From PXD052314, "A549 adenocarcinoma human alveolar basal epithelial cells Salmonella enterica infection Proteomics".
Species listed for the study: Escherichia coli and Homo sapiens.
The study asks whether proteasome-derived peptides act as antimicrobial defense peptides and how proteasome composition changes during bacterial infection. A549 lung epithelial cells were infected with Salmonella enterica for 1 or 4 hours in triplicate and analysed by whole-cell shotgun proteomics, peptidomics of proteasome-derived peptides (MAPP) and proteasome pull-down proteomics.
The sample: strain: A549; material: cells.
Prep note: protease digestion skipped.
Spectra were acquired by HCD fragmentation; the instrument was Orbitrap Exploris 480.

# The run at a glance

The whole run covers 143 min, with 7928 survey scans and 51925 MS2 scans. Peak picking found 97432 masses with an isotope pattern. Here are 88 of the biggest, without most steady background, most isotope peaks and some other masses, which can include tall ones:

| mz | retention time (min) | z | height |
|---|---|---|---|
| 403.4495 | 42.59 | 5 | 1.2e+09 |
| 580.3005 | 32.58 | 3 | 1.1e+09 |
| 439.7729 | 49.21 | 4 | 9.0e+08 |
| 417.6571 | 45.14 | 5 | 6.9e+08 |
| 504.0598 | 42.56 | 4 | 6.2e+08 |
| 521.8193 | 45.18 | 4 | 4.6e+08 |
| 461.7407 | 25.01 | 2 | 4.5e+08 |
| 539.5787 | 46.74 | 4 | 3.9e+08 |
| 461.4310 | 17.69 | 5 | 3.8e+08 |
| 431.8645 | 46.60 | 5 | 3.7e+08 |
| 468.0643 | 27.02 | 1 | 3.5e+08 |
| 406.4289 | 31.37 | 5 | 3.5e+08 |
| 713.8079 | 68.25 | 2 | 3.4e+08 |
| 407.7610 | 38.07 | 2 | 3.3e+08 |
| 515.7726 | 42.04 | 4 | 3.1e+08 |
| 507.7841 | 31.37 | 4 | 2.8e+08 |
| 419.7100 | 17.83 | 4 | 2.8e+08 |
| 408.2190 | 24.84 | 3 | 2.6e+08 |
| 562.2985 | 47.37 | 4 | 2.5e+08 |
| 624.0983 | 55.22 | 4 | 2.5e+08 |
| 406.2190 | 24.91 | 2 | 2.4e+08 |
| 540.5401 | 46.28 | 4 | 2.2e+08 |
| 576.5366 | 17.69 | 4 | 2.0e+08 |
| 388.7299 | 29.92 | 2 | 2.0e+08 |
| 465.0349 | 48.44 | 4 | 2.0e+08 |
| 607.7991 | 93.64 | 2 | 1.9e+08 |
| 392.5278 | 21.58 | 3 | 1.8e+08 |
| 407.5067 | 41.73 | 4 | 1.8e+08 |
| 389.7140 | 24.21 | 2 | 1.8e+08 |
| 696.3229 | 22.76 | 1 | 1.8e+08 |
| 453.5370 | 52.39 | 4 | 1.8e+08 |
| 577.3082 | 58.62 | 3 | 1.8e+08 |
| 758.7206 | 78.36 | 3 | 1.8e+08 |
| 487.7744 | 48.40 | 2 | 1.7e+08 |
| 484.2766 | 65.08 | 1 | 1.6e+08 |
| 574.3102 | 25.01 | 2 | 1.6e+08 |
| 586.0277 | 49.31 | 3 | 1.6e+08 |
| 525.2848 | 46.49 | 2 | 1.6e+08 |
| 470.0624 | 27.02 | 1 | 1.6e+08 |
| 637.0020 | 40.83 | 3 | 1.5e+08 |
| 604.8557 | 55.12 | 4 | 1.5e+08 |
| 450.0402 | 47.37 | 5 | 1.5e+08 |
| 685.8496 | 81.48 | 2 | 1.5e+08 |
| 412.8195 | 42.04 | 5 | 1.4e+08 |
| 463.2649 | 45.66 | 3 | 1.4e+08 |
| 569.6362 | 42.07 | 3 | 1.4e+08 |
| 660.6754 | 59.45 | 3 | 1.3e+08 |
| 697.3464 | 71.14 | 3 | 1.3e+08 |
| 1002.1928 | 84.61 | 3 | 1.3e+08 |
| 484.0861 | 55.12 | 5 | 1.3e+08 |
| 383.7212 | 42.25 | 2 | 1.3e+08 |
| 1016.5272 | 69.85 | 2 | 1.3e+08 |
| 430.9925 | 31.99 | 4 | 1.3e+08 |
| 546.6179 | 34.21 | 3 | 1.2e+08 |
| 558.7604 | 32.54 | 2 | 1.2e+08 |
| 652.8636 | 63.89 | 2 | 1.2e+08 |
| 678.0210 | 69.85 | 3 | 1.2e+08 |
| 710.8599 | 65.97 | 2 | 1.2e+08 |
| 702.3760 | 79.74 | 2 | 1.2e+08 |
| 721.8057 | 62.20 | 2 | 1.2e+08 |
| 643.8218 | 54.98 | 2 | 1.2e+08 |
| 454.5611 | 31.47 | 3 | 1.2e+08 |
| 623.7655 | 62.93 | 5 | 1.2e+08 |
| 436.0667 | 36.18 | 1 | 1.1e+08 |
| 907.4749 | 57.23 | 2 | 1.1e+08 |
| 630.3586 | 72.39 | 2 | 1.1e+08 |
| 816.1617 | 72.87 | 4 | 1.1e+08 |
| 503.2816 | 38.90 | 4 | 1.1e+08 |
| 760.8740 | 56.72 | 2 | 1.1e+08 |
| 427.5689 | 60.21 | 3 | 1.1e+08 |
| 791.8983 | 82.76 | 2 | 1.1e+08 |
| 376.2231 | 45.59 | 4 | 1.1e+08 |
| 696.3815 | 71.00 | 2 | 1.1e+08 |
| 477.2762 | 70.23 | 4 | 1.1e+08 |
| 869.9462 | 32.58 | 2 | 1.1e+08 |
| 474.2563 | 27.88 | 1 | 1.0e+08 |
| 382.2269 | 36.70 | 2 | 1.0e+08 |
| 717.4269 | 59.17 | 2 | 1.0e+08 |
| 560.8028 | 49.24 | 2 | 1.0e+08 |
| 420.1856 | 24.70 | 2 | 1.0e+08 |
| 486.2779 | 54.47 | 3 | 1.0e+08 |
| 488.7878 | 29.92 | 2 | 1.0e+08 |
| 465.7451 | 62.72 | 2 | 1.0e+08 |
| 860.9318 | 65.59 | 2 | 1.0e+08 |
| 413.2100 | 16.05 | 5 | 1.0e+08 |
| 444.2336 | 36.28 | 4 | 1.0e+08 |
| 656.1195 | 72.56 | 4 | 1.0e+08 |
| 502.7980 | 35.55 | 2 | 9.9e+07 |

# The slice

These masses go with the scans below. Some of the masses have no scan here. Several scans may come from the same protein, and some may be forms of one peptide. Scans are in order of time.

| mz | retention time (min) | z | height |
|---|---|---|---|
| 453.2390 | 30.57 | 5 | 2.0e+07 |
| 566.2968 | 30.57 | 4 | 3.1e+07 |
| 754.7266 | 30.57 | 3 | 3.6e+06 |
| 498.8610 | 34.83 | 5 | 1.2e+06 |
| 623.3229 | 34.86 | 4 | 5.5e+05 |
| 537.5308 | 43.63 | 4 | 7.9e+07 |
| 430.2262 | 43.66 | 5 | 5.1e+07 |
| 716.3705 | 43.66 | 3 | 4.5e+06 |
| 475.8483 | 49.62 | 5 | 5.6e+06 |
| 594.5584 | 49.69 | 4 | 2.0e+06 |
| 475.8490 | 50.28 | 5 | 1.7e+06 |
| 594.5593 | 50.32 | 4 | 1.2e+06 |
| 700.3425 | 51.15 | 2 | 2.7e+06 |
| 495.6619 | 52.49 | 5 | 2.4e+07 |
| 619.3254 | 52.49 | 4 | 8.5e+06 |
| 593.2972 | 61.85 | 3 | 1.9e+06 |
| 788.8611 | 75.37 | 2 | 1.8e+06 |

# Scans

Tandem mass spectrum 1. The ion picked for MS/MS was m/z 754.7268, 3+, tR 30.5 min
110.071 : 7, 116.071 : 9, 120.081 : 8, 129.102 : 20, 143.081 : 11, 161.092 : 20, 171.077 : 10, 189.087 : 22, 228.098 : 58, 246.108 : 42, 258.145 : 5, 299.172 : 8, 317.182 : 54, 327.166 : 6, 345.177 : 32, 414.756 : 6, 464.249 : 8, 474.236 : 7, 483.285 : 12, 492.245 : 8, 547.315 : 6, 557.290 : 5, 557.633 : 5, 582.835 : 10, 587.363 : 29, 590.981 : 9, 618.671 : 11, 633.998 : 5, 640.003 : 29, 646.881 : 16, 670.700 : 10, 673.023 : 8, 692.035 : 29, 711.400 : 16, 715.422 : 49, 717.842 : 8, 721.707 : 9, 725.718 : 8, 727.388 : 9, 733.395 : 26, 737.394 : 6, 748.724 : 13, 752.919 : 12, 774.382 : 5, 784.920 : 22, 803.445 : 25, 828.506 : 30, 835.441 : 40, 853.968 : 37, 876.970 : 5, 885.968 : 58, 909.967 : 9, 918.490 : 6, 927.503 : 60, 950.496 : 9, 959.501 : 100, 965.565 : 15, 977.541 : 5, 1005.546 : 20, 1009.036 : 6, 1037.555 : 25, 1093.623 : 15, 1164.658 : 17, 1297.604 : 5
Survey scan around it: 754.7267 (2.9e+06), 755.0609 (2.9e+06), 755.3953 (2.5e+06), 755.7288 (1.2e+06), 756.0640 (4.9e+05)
Shortlist:
- STGVFTTM[+15.9949]EKAGAHLQGGAKRV (0.99)
From: Glyceraldehyde-3-phosphate dehydrogenase (GAPDH, P04406)
Matched peaks: {"587.363": "y6", "715.422": "y7", "828.506": "y8", "414.756": "y8^2", "965.565": "y9", "483.285": "y9^2", "1093.623": "y11", "547.315": "y11^2", "1164.658": "y12", "582.835": "y12^2", "646.881": "y13^2", "711.400": "y14^2", "784.920": "y15^2", "835.441": "y16^2", "885.968": "y17^2", "959.501": "y18^2", "1009.036": "y19^2", "673.023": "y19^3", "1037.555": "y20^2", "692.035": "y20^3", "725.718": "y21^3", "189.087": "b2", "246.108": "b3", "345.177": "b4", "492.245": "b5", "1297.604": "b13", "717.842": "b14^2", "774.382": "b15^2", "752.919": "y15-CH4SO^2", "803.445": "y16-CH4SO^2", "853.968": "y17-CH4SO^2", "876.970": "y17-H2O^2", "927.503": "y18-CH4SO^2", "950.496": "y18-H2O^2", "1005.546": "y20-CH4SO^2", "171.077": "b2-H2O", "228.098": "b3-H2O", "327.166": "b4-H2O", "474.236": "b5-H2O", "161.092": "a2", "317.182": "a4", "464.249": "a5", "733.395": "p-CH4SO^3", "748.724": "p-H2O^3", "258.145": "int. EK", "299.172": "int. LQG", "110.071": "imm H", "120.081": "imm F"}

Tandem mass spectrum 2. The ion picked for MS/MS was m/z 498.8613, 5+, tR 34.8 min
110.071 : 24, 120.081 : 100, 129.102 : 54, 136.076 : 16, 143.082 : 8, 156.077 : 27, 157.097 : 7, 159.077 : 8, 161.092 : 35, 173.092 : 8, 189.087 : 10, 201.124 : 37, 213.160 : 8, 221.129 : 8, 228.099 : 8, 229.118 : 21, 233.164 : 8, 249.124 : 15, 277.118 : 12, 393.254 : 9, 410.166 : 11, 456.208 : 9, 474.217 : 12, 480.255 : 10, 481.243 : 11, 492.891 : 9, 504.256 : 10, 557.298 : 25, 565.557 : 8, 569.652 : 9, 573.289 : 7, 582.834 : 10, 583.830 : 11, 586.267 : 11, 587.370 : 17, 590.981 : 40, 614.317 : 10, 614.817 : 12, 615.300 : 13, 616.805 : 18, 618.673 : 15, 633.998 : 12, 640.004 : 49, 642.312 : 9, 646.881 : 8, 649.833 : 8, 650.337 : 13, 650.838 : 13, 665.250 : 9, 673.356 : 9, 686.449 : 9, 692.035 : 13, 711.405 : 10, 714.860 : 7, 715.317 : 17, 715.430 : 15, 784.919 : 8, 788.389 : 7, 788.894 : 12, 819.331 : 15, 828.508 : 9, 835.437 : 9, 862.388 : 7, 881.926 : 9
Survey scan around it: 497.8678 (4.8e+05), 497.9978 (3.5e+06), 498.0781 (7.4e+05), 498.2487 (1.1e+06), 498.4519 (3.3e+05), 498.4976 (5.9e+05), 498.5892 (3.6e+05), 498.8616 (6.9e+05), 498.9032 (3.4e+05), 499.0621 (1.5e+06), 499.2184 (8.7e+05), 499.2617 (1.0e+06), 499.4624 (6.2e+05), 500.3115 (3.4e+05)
Compared with scan 1, this peptide measures about 228.11 Da heavier. Shared peaks include scan 1's y7, y8, y12^2, y13^2, y14^2, y15^2, y16^2 and y20^3. Shifted by that mass: scan 1's b3 to 474.217 (b5 here), b4 to 573.289 (b6 here).
Shortlist:
- VESTGVFTTM[+15.9949]EKAGAHLQGGAKRV (0.99)
From: Glyceraldehyde-3-phosphate dehydrogenase (GAPDH, P04406)
Matched peaks: {"587.370": "y6", "715.430": "y7", "828.508": "y8", "582.834": "y12^2", "646.881": "y13^2", "711.405": "y14^2", "784.919": "y15^2", "835.437": "y16^2", "557.298": "y16^3", "590.981": "y17^3", "640.004": "y18^3", "692.035": "y20^3", "229.118": "b2", "474.217": "b5", "573.289": "b6", "456.208": "b5-H2O", "201.124": "a2", "129.102": "int. GV-CO", "157.097": "int. GV", "159.077": "int. TG", "161.092": "int. ST-CO", "189.087": "int. ST", "221.129": "int. FT-CO", "249.124": "int. FT", "110.071": "imm H", "120.081": "imm F"}

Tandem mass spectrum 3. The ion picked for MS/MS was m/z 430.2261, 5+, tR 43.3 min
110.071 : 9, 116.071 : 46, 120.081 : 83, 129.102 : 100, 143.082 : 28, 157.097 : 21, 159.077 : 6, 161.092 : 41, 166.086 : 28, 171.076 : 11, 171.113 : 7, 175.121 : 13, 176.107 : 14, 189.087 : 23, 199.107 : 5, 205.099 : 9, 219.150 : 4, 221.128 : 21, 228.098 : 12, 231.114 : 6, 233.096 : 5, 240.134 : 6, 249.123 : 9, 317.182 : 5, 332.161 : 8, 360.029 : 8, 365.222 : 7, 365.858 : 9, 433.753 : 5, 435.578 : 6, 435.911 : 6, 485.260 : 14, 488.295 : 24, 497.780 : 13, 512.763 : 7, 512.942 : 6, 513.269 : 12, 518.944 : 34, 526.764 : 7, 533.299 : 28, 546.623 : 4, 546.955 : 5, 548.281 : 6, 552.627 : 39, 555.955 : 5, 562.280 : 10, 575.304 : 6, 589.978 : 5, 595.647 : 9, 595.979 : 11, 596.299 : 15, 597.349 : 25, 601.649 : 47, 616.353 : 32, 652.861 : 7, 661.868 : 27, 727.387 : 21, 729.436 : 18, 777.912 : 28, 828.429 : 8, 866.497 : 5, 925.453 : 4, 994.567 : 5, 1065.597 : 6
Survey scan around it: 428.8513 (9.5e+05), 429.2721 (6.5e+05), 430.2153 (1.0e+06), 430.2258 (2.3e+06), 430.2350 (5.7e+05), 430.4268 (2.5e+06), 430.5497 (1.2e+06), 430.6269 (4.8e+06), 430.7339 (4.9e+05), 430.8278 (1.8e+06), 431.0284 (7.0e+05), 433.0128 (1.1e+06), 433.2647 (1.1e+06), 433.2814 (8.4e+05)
Relative to scan 1, this peptide measures about 115.06 Da lighter. Shared peaks include that scan's b2. Moved by the same mass, divided by the ion's charge: scan 1's y15^2 to 727.387 (y14^2 here), y16^2 to 777.912 (y15^2 here), y17^2 to 828.429 (y16^2 here).
Shortlist:
- STGVFTTMEKAGAHLQGGAKR (0.99)
From: Glyceraldehyde-3-phosphate dehydrogenase (GAPDH, P04406)
Matched peaks: {"175.121": "y1", "488.295": "y5", "616.353": "y6", "729.436": "y7", "365.222": "y7^2", "866.497": "y8", "433.753": "y8^2", "497.780": "y10^2", "1065.597": "y11", "533.299": "y11^2", "597.349": "y12^2", "661.868": "y13^2", "727.387": "y14^2", "485.260": "y14^3", "777.912": "y15^2", "518.944": "y15^3", "828.429": "y16^2", "552.627": "y16^3", "601.649": "y17^3", "189.087": "b2", "652.861": "y13-H2O^2", "171.076": "b2-H2O", "228.098": "b3-H2O", "161.092": "a2", "129.102": "int. GV-CO", "157.097": "int. GV", "159.077": "int. TG", "205.099": "int. TM-CO", "221.128": "int. FT-CO", "231.114": "int. FT-H2O", "233.096": "int. TM", "249.123": "int. FT", "110.071": "imm H", "120.081": "imm F"}

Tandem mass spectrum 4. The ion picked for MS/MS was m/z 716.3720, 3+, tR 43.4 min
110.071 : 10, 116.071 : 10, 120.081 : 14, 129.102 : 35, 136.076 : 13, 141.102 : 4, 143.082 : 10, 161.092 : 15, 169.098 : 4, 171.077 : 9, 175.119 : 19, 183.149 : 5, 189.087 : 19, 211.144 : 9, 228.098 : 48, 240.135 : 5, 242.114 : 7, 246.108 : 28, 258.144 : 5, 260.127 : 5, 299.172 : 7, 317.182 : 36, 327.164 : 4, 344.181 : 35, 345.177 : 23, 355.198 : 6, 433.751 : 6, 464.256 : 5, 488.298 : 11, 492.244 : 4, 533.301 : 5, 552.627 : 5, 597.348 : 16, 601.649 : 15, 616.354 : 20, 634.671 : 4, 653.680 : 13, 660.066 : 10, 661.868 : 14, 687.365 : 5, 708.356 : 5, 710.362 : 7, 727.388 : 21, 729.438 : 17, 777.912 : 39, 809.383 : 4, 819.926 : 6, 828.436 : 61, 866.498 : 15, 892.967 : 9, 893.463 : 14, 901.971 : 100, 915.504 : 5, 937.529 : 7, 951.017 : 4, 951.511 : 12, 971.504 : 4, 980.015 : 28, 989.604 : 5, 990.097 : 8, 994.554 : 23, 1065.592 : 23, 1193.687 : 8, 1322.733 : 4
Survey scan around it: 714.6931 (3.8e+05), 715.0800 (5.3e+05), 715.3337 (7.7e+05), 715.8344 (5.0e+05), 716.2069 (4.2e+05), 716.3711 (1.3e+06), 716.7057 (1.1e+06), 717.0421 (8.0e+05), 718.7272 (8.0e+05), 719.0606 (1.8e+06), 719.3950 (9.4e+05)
The same neutral mass as scan 3, at another charge and at about the same time. Shared peaks include scan 3's y8^2, y11, y11^2, y12^2, y13^2, y14^2, y15^2 and y16^2.
Shortlist:
- STGVFTTMEKAGAHLQGGAKR (0.99)
From: Glyceraldehyde-3-phosphate dehydrogenase (GAPDH, P04406)
Matched peaks: {"175.119": "y1", "488.298": "y5", "616.354": "y6", "729.438": "y7", "866.498": "y8", "433.751": "y8^2", "937.529": "y9", "994.554": "y10", "1065.592": "y11", "533.301": "y11^2", "1193.687": "y12", "597.348": "y12^2", "1322.733": "y13", "661.868": "y13^2", "727.388": "y14^2", "777.912": "y15^2", "828.436": "y16^2", "901.971": "y17^2", "951.511": "y18^2", "634.671": "y18^3", "980.015": "y19^2", "653.680": "y19^3", "687.365": "y20^3", "189.087": "b2", "246.108": "b3", "345.177": "b4", "492.244": "b5", "819.926": "y16-NH3^2", "892.967": "y17-H2O^2", "893.463": "y17-NH3^2", "971.504": "y19-NH3^2", "171.077": "b2-H2O", "228.098": "b3-H2O", "327.164": "b4-H2O", "161.092": "a2", "317.182": "a4", "710.362": "p-H2O^3", "240.135": "int. EK-H2O", "258.144": "int. EK", "299.172": "int. LQG", "110.071": "imm H", "120.081": "imm F"}

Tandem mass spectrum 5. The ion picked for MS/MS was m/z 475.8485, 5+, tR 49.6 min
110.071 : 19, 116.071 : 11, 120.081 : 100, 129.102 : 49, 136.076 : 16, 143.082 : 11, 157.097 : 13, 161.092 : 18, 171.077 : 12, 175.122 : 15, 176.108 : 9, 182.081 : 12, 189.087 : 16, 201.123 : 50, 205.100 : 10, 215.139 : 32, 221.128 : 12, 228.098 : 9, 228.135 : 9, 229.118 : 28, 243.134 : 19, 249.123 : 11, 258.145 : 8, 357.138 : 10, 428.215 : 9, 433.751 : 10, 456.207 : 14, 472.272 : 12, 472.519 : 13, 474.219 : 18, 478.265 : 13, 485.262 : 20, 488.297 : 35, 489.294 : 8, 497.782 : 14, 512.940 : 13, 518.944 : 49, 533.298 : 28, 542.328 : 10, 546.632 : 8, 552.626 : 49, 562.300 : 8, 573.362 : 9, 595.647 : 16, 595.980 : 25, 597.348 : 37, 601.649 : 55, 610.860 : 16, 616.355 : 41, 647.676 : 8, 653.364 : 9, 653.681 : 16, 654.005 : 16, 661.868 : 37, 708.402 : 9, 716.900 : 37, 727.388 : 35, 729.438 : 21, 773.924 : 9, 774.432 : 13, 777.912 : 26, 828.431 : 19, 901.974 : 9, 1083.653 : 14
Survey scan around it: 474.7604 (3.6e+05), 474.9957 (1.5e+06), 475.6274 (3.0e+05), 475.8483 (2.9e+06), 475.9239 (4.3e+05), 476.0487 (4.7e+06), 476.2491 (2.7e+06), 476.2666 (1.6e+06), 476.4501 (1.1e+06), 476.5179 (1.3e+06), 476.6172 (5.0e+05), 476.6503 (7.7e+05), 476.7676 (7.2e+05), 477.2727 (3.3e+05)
Against scan 4, the neutral mass is about 228.11 Da heavier. Recurring here: that scan's y11^2, y12^2, y13^2, y14^2, y15^2, y16^2, y17^2 and y19^3. Moved by the same mass: scan 4's b3 to 474.219 (b5 here).
Shortlist:
- VESTGVFTTMEKAGAHLQGGAKR (0.99)
From: Glyceraldehyde-3-phosphate dehydrogenase (GAPDH, P04406)
Matched peaks: {"488.297": "y5", "616.355": "y6", "729.438": "y7", "433.751": "y8^2", "497.782": "y10^2", "533.298": "y11^2", "597.348": "y12^2", "661.868": "y13^2", "727.388": "y14^2", "485.262": "y14^3", "777.912": "y15^2", "518.944": "y15^3", "828.431": "y16^2", "552.626": "y16^3", "901.974": "y17^2", "601.649": "y17^3", "653.681": "y19^3", "229.118": "b2", "474.219": "b5", "456.207": "b5-H2O", "201.123": "a2", "129.102": "int. GV-CO", "157.097": "int. GV", "161.092": "int. ST-CO", "171.077": "int. ST-H2O", "189.087": "int. ST", "221.128": "int. FT-CO", "249.123": "int. FT", "258.145": "int. EK", "110.071": "imm H", "120.081": "imm F"}

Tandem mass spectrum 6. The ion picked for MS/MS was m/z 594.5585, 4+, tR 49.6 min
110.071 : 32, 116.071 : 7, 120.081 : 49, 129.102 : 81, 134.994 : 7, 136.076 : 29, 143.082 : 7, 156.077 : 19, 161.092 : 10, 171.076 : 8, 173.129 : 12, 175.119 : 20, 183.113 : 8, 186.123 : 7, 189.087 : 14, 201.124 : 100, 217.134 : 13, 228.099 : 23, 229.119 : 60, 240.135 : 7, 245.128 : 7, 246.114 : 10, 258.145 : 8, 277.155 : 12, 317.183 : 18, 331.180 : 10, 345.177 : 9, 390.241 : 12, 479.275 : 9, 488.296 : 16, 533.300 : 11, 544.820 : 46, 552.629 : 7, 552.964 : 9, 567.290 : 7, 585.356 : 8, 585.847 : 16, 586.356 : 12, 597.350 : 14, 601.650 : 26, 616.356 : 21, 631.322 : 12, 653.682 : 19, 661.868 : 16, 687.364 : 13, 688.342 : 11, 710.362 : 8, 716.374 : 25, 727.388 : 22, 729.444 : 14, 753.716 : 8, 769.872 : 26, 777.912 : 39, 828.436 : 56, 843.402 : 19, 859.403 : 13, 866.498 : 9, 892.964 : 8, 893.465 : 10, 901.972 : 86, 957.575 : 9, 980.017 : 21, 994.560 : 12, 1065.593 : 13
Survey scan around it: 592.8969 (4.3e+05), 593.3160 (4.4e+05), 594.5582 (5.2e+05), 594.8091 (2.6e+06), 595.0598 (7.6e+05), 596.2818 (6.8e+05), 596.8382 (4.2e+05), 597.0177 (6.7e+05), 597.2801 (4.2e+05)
The same neutral mass as scan 5, in a different charge state and at about the same time. The peaks in common include that scan's y13^2, y14^2, y15^2, y16^2, y16^3, y17^2, y17^3 and y19^3.
Shortlist:
- VESTGVFTTMEKAGAHLQGGAKR (0.99)
From: Glyceraldehyde-3-phosphate dehydrogenase (GAPDH, P04406)
Matched peaks: {"175.119": "y1", "488.296": "y5", "616.356": "y6", "729.444": "y7", "866.498": "y8", "994.560": "y10", "1065.593": "y11", "533.300": "y11^2", "597.350": "y12^2", "661.868": "y13^2", "727.388": "y14^2", "777.912": "y15^2", "828.436": "y16^2", "552.629": "y16^3", "901.972": "y17^2", "601.650": "y17^3", "980.017": "y19^2", "653.682": "y19^3", "687.364": "y20^3", "716.374": "y21^3", "229.119": "b2", "892.964": "y17-H2O^2", "893.465": "y17-NH3^2", "201.124": "a2", "161.092": "int. ST-CO", "171.076": "int. ST-H2O", "189.087": "int. ST", "240.135": "int. EK-H2O", "258.145": "int. EK", "345.177": "int. STGV", "110.071": "imm H", "120.081": "imm F", "552.964": "y16^3 13C"}

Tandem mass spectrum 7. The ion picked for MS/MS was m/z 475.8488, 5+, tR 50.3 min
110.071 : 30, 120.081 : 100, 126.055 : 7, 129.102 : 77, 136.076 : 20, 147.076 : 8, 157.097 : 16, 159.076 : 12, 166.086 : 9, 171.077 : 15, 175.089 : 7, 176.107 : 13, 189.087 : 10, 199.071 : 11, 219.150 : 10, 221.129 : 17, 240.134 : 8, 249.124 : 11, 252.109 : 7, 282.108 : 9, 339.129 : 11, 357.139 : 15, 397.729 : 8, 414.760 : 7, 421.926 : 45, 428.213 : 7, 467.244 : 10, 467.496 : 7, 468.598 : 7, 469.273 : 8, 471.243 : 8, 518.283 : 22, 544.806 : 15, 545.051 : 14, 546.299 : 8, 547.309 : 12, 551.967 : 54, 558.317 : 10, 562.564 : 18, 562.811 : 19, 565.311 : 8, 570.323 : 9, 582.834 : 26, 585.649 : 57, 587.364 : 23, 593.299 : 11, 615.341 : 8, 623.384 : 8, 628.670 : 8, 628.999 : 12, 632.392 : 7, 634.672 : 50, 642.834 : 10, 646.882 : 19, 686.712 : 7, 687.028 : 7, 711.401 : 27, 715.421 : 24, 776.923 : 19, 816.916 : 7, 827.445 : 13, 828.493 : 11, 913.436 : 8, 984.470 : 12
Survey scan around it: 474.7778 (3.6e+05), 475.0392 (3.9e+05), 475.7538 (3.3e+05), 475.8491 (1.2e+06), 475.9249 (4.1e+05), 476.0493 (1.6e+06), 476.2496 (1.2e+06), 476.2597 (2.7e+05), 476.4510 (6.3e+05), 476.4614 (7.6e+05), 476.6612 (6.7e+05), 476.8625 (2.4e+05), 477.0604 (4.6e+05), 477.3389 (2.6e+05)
Against scan 1, this peptide measures about 113.05 Da heavier. Recurring here: scan 1's y6, y7, y8^2, y11^2, y12^2, y13^2 and y14^2.
Shortlist:
- ESTGVFTTMEKAGAHLQGGAKRV (0.99)
From: Glyceraldehyde-3-phosphate dehydrogenase (GAPDH, P04406)
Matched peaks: {"587.364": "y6", "715.421": "y7", "414.760": "y8^2", "547.309": "y11^2", "582.834": "y12^2", "646.882": "y13^2", "711.401": "y14^2", "776.923": "y15^2", "518.283": "y15^3", "827.445": "y16^2", "551.967": "y16^3", "585.649": "y17^3", "634.672": "y18^3", "199.071": "b2-H2O", "357.139": "b4-H2O", "189.087": "a2", "129.102": "int. GV-CO", "157.097": "int. GV", "159.076": "int. TG", "221.129": "int. FT-CO", "249.124": "int. FT", "110.071": "imm H", "120.081": "imm F"}

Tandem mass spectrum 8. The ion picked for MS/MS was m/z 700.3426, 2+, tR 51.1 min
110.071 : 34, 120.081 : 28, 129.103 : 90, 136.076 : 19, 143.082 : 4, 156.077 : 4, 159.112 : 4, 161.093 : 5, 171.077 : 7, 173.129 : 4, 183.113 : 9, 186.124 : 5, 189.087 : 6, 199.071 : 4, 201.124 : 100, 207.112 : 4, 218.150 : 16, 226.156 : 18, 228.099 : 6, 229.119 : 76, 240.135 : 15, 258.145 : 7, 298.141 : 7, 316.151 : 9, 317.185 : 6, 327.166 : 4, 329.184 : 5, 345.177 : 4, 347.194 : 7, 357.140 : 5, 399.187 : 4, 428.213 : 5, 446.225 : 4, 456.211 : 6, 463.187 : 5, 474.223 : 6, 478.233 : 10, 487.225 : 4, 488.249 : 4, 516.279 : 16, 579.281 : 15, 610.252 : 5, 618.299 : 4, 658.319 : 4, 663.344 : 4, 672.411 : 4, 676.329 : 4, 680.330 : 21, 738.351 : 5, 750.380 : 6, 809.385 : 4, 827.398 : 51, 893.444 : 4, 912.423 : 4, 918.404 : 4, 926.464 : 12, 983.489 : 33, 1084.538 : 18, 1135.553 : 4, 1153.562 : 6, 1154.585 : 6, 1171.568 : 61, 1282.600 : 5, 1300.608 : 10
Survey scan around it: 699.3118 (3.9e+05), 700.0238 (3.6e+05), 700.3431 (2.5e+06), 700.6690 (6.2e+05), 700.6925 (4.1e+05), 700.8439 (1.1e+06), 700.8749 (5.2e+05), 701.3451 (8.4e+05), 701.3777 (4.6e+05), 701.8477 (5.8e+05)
Shortlist:
- VESTGVFTTMEKA (0.99)
From: Glyceraldehyde-3-phosphate dehydrogenase (GAPDH, P04406)
Matched peaks: {"218.150": "y2", "347.194": "y3", "478.233": "y4", "579.281": "y5", "680.330": "y6", "827.398": "y7", "926.464": "y8", "983.489": "y9", "1084.538": "y10", "1171.568": "y11", "1300.608": "y12", "229.119": "b2", "316.151": "b3", "474.223": "b5", "329.184": "y3-H2O", "809.385": "y7-H2O", "1153.562": "y11-H2O", "1282.600": "y12-H2O", "298.141": "b3-H2O", "399.187": "b4-H2O", "456.211": "b5-H2O", "201.124": "a2", "446.225": "a5", "161.093": "int. ST-CO", "171.077": "int. ST-H2O", "189.087": "int. ST", "240.135": "int. EK-H2O", "258.145": "int. EK", "345.177": "int. STGV", "463.187": "int. TTME", "120.081": "imm F"}

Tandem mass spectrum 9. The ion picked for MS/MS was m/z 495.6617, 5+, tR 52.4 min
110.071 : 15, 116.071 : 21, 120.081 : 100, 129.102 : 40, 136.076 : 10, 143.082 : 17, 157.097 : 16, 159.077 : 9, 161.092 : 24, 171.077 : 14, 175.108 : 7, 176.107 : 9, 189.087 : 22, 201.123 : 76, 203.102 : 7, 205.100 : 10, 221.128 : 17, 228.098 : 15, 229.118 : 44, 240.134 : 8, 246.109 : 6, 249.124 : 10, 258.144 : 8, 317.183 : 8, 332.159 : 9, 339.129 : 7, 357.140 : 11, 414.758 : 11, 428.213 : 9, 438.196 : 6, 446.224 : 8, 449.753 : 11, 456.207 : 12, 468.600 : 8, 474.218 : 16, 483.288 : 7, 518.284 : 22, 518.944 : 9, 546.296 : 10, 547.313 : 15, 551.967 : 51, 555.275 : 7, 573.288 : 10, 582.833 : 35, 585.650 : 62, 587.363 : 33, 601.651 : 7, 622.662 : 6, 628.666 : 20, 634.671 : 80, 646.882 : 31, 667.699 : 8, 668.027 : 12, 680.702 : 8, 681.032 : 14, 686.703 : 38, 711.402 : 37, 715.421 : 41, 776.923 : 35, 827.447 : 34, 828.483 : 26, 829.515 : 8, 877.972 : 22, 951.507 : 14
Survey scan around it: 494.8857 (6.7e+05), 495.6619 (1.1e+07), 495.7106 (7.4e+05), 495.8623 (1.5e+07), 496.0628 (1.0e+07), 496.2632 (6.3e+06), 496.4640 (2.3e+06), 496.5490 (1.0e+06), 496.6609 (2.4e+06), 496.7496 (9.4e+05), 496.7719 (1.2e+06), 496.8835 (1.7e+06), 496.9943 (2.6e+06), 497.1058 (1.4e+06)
Relative to scan 2, this peptide measures about 16.00 Da lighter. The peaks in common include that scan's b2, b5, b6, y6, y7, y12^2, y13^2 and y14^2. Moved by the same mass, divided by the ion's charge: scan 2's y15^2 to 776.923, y16^2 to 827.447, y16^3 to 551.967, y17^3 to 585.650, y18^3 to 634.671.
Shortlist:
- VESTGVFTTMEKAGAHLQGGAKRV (0.99)
From: Glyceraldehyde-3-phosphate dehydrogenase (GAPDH, P04406)
Matched peaks: {"587.363": "y6", "715.421": "y7", "414.758": "y8^2", "483.288": "y9^2", "547.313": "y11^2", "582.833": "y12^2", "646.882": "y13^2", "711.402": "y14^2", "776.923": "y15^2", "518.284": "y15^3", "827.447": "y16^2", "551.967": "y16^3", "877.972": "y17^2", "585.650": "y17^3", "951.507": "y18^2", "634.671": "y18^3", "667.699": "y19^3", "686.703": "y20^3", "229.118": "b2", "474.218": "b5", "573.288": "b6", "456.207": "b5-H2O", "555.275": "b6-H2O", "201.123": "a2", "446.224": "a5", "129.102": "int. GV-CO", "157.097": "int. GV", "159.077": "int. TG", "161.092": "int. ST-CO", "171.077": "int. ST-H2O", "175.108": "int. TT-CO", "189.087": "int. ST", "203.102": "int. TT", "221.128": "int. FT-CO", "228.098": "int. STG-H2O", "240.134": "int. EK-H2O", "246.109": "int. STG", "249.124": "int. FT", "258.144": "int. EK", "110.071": "imm H", "120.081": "imm F"}

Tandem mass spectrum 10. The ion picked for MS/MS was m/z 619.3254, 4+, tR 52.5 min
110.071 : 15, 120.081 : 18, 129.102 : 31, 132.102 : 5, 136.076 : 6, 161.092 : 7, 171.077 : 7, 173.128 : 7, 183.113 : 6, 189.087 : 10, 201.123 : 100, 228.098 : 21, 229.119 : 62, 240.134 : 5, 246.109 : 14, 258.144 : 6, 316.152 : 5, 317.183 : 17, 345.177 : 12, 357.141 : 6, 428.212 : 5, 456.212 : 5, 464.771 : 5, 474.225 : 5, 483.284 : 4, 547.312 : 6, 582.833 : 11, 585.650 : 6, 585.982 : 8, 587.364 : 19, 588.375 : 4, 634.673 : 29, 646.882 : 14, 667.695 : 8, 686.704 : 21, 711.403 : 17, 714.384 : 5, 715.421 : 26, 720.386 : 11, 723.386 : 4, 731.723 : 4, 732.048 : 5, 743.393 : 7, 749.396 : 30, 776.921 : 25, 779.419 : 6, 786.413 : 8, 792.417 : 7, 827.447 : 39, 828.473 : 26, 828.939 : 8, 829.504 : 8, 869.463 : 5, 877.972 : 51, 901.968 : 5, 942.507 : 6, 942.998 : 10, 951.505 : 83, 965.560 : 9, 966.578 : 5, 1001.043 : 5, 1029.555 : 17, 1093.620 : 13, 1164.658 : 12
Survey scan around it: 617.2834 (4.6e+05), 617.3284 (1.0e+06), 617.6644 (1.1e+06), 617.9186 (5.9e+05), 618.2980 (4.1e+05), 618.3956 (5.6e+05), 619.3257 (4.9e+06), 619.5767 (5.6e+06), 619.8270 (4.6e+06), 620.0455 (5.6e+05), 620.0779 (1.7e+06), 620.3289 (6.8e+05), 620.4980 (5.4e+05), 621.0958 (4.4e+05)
The same neutral mass as scan 9, at another charge and at about the same time. Recurring here: that scan's y15^2, y16^2, y17^2, y17^3, y18^2, y18^3, y19^3 and y20^3.
Shortlist:
- VESTGVFTTMEKAGAHLQGGAKRV (0.99)
From: Glyceraldehyde-3-phosphate dehydrogenase (GAPDH, P04406)
Matched peaks: {"587.364": "y6", "715.421": "y7", "965.560": "y9", "483.284": "y9^2", "1093.620": "y11", "547.312": "y11^2", "1164.658": "y12", "582.833": "y12^2", "646.882": "y13^2", "711.403": "y14^2", "776.921": "y15^2", "827.447": "y16^2", "877.972": "y17^2", "585.650": "y17^3", "951.505": "y18^2", "634.673": "y18^3", "1001.043": "y19^2", "667.695": "y19^3", "1029.555": "y20^2", "686.704": "y20^3", "720.386": "y21^3", "749.396": "y22^3", "792.417": "y23^3", "229.119": "b2", "316.152": "b3", "474.225": "b5", "786.413": "b23^3", "869.463": "y17-NH3^2", "942.507": "y18-H2O^2", "942.998": "y18-NH3^2", "456.212": "b5-H2O", "201.123": "a2", "161.092": "int. ST-CO", "171.077": "int. ST-H2O", "189.087": "int. ST", "228.098": "int. STG-H2O", "240.134": "int. EK-H2O", "246.109": "int. STG", "258.144": "int. EK", "345.177": "int. STGV", "110.071": "imm H", "120.081": "imm F", "585.982": "y17^3 13C"}

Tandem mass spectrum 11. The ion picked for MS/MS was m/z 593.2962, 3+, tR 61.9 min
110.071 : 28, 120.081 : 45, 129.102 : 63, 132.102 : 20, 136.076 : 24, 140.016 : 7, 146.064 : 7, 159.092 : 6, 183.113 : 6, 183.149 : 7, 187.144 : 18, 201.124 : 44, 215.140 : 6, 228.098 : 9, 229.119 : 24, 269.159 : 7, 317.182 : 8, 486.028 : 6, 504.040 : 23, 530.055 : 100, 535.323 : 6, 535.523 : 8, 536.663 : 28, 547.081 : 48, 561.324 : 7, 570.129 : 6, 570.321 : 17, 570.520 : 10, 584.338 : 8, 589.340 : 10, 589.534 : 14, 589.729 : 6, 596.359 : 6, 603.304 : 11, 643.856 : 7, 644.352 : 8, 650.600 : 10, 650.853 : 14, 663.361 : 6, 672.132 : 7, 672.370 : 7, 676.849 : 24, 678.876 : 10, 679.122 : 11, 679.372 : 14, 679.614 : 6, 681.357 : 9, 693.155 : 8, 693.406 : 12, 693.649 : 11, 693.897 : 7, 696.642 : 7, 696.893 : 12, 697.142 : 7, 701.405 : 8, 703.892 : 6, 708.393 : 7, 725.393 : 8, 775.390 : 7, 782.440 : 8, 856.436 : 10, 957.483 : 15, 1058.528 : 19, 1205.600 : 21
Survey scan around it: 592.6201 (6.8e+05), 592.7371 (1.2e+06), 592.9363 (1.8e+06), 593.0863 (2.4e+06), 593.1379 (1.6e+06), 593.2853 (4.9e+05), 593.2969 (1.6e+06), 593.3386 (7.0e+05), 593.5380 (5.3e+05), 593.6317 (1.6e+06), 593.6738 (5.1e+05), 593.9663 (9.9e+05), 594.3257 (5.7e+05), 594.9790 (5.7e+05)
Against scan 8, the neutral mass is about 378.20 Da heavier. Shared peaks include scan 8's b2. Moved by the same mass: scan 8's y2 to 596.359 (y6 here), y3 to 725.393 (y7 here), y4 to 856.436 (y8 here), y5 to 957.483 (y9 here), y6 to 1058.528 (y10 here).
Shortlist:
- VESTGVFTTMEKAGAHL (0.99)
From: Glyceraldehyde-3-phosphate dehydrogenase (GAPDH, P04406)
Matched peaks: {"132.102": "y1", "269.159": "y2", "596.359": "y6", "725.393": "y7", "856.436": "y8", "957.483": "y9", "1058.528": "y10", "1205.600": "y11", "603.304": "y11^2", "681.357": "y13^2", "775.390": "y15^2", "229.119": "b2", "201.124": "a2", "110.071": "imm H", "120.081": "imm F"}

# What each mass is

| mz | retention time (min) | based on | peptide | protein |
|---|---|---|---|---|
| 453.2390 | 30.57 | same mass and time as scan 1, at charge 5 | STGVFTTM[+15.9949]EKAGAHLQGGAKRV | GAPDH |
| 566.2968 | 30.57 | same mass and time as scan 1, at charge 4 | STGVFTTM[+15.9949]EKAGAHLQGGAKRV | GAPDH |
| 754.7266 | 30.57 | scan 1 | STGVFTTM[+15.9949]EKAGAHLQGGAKRV | GAPDH |
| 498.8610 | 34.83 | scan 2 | VESTGVFTTM[+15.9949]EKAGAHLQGGAKRV | GAPDH |
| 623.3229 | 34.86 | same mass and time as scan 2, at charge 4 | VESTGVFTTM[+15.9949]EKAGAHLQGGAKRV | GAPDH |
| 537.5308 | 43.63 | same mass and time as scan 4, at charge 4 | STGVFTTMEKAGAHLQGGAKR | GAPDH |
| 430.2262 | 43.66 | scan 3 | STGVFTTMEKAGAHLQGGAKR | GAPDH |
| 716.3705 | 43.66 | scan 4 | STGVFTTMEKAGAHLQGGAKR | GAPDH |
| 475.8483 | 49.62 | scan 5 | VESTGVFTTMEKAGAHLQGGAKR | GAPDH |
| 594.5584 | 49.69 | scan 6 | VESTGVFTTMEKAGAHLQGGAKR | GAPDH |
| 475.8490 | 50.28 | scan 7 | ESTGVFTTMEKAGAHLQGGAKRV | GAPDH |
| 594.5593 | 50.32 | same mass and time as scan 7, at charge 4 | ESTGVFTTMEKAGAHLQGGAKRV | GAPDH |
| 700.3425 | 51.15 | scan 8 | VESTGVFTTMEKA | GAPDH |
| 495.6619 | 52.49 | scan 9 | VESTGVFTTMEKAGAHLQGGAKRV | GAPDH |
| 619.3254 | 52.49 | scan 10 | VESTGVFTTMEKAGAHLQGGAKRV | GAPDH |
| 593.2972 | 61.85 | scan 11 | VESTGVFTTMEKAGAHL | GAPDH |
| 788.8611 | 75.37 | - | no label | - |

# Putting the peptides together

- Scans 1, 2, 3, 4, 5, 6, 7, 8, 9, 10 and 11: 7 peptides of Glyceraldehyde-3-phosphate dehydrogenase (GAPDH, P04406). These scans cover residues 96-119 of its 335 residues.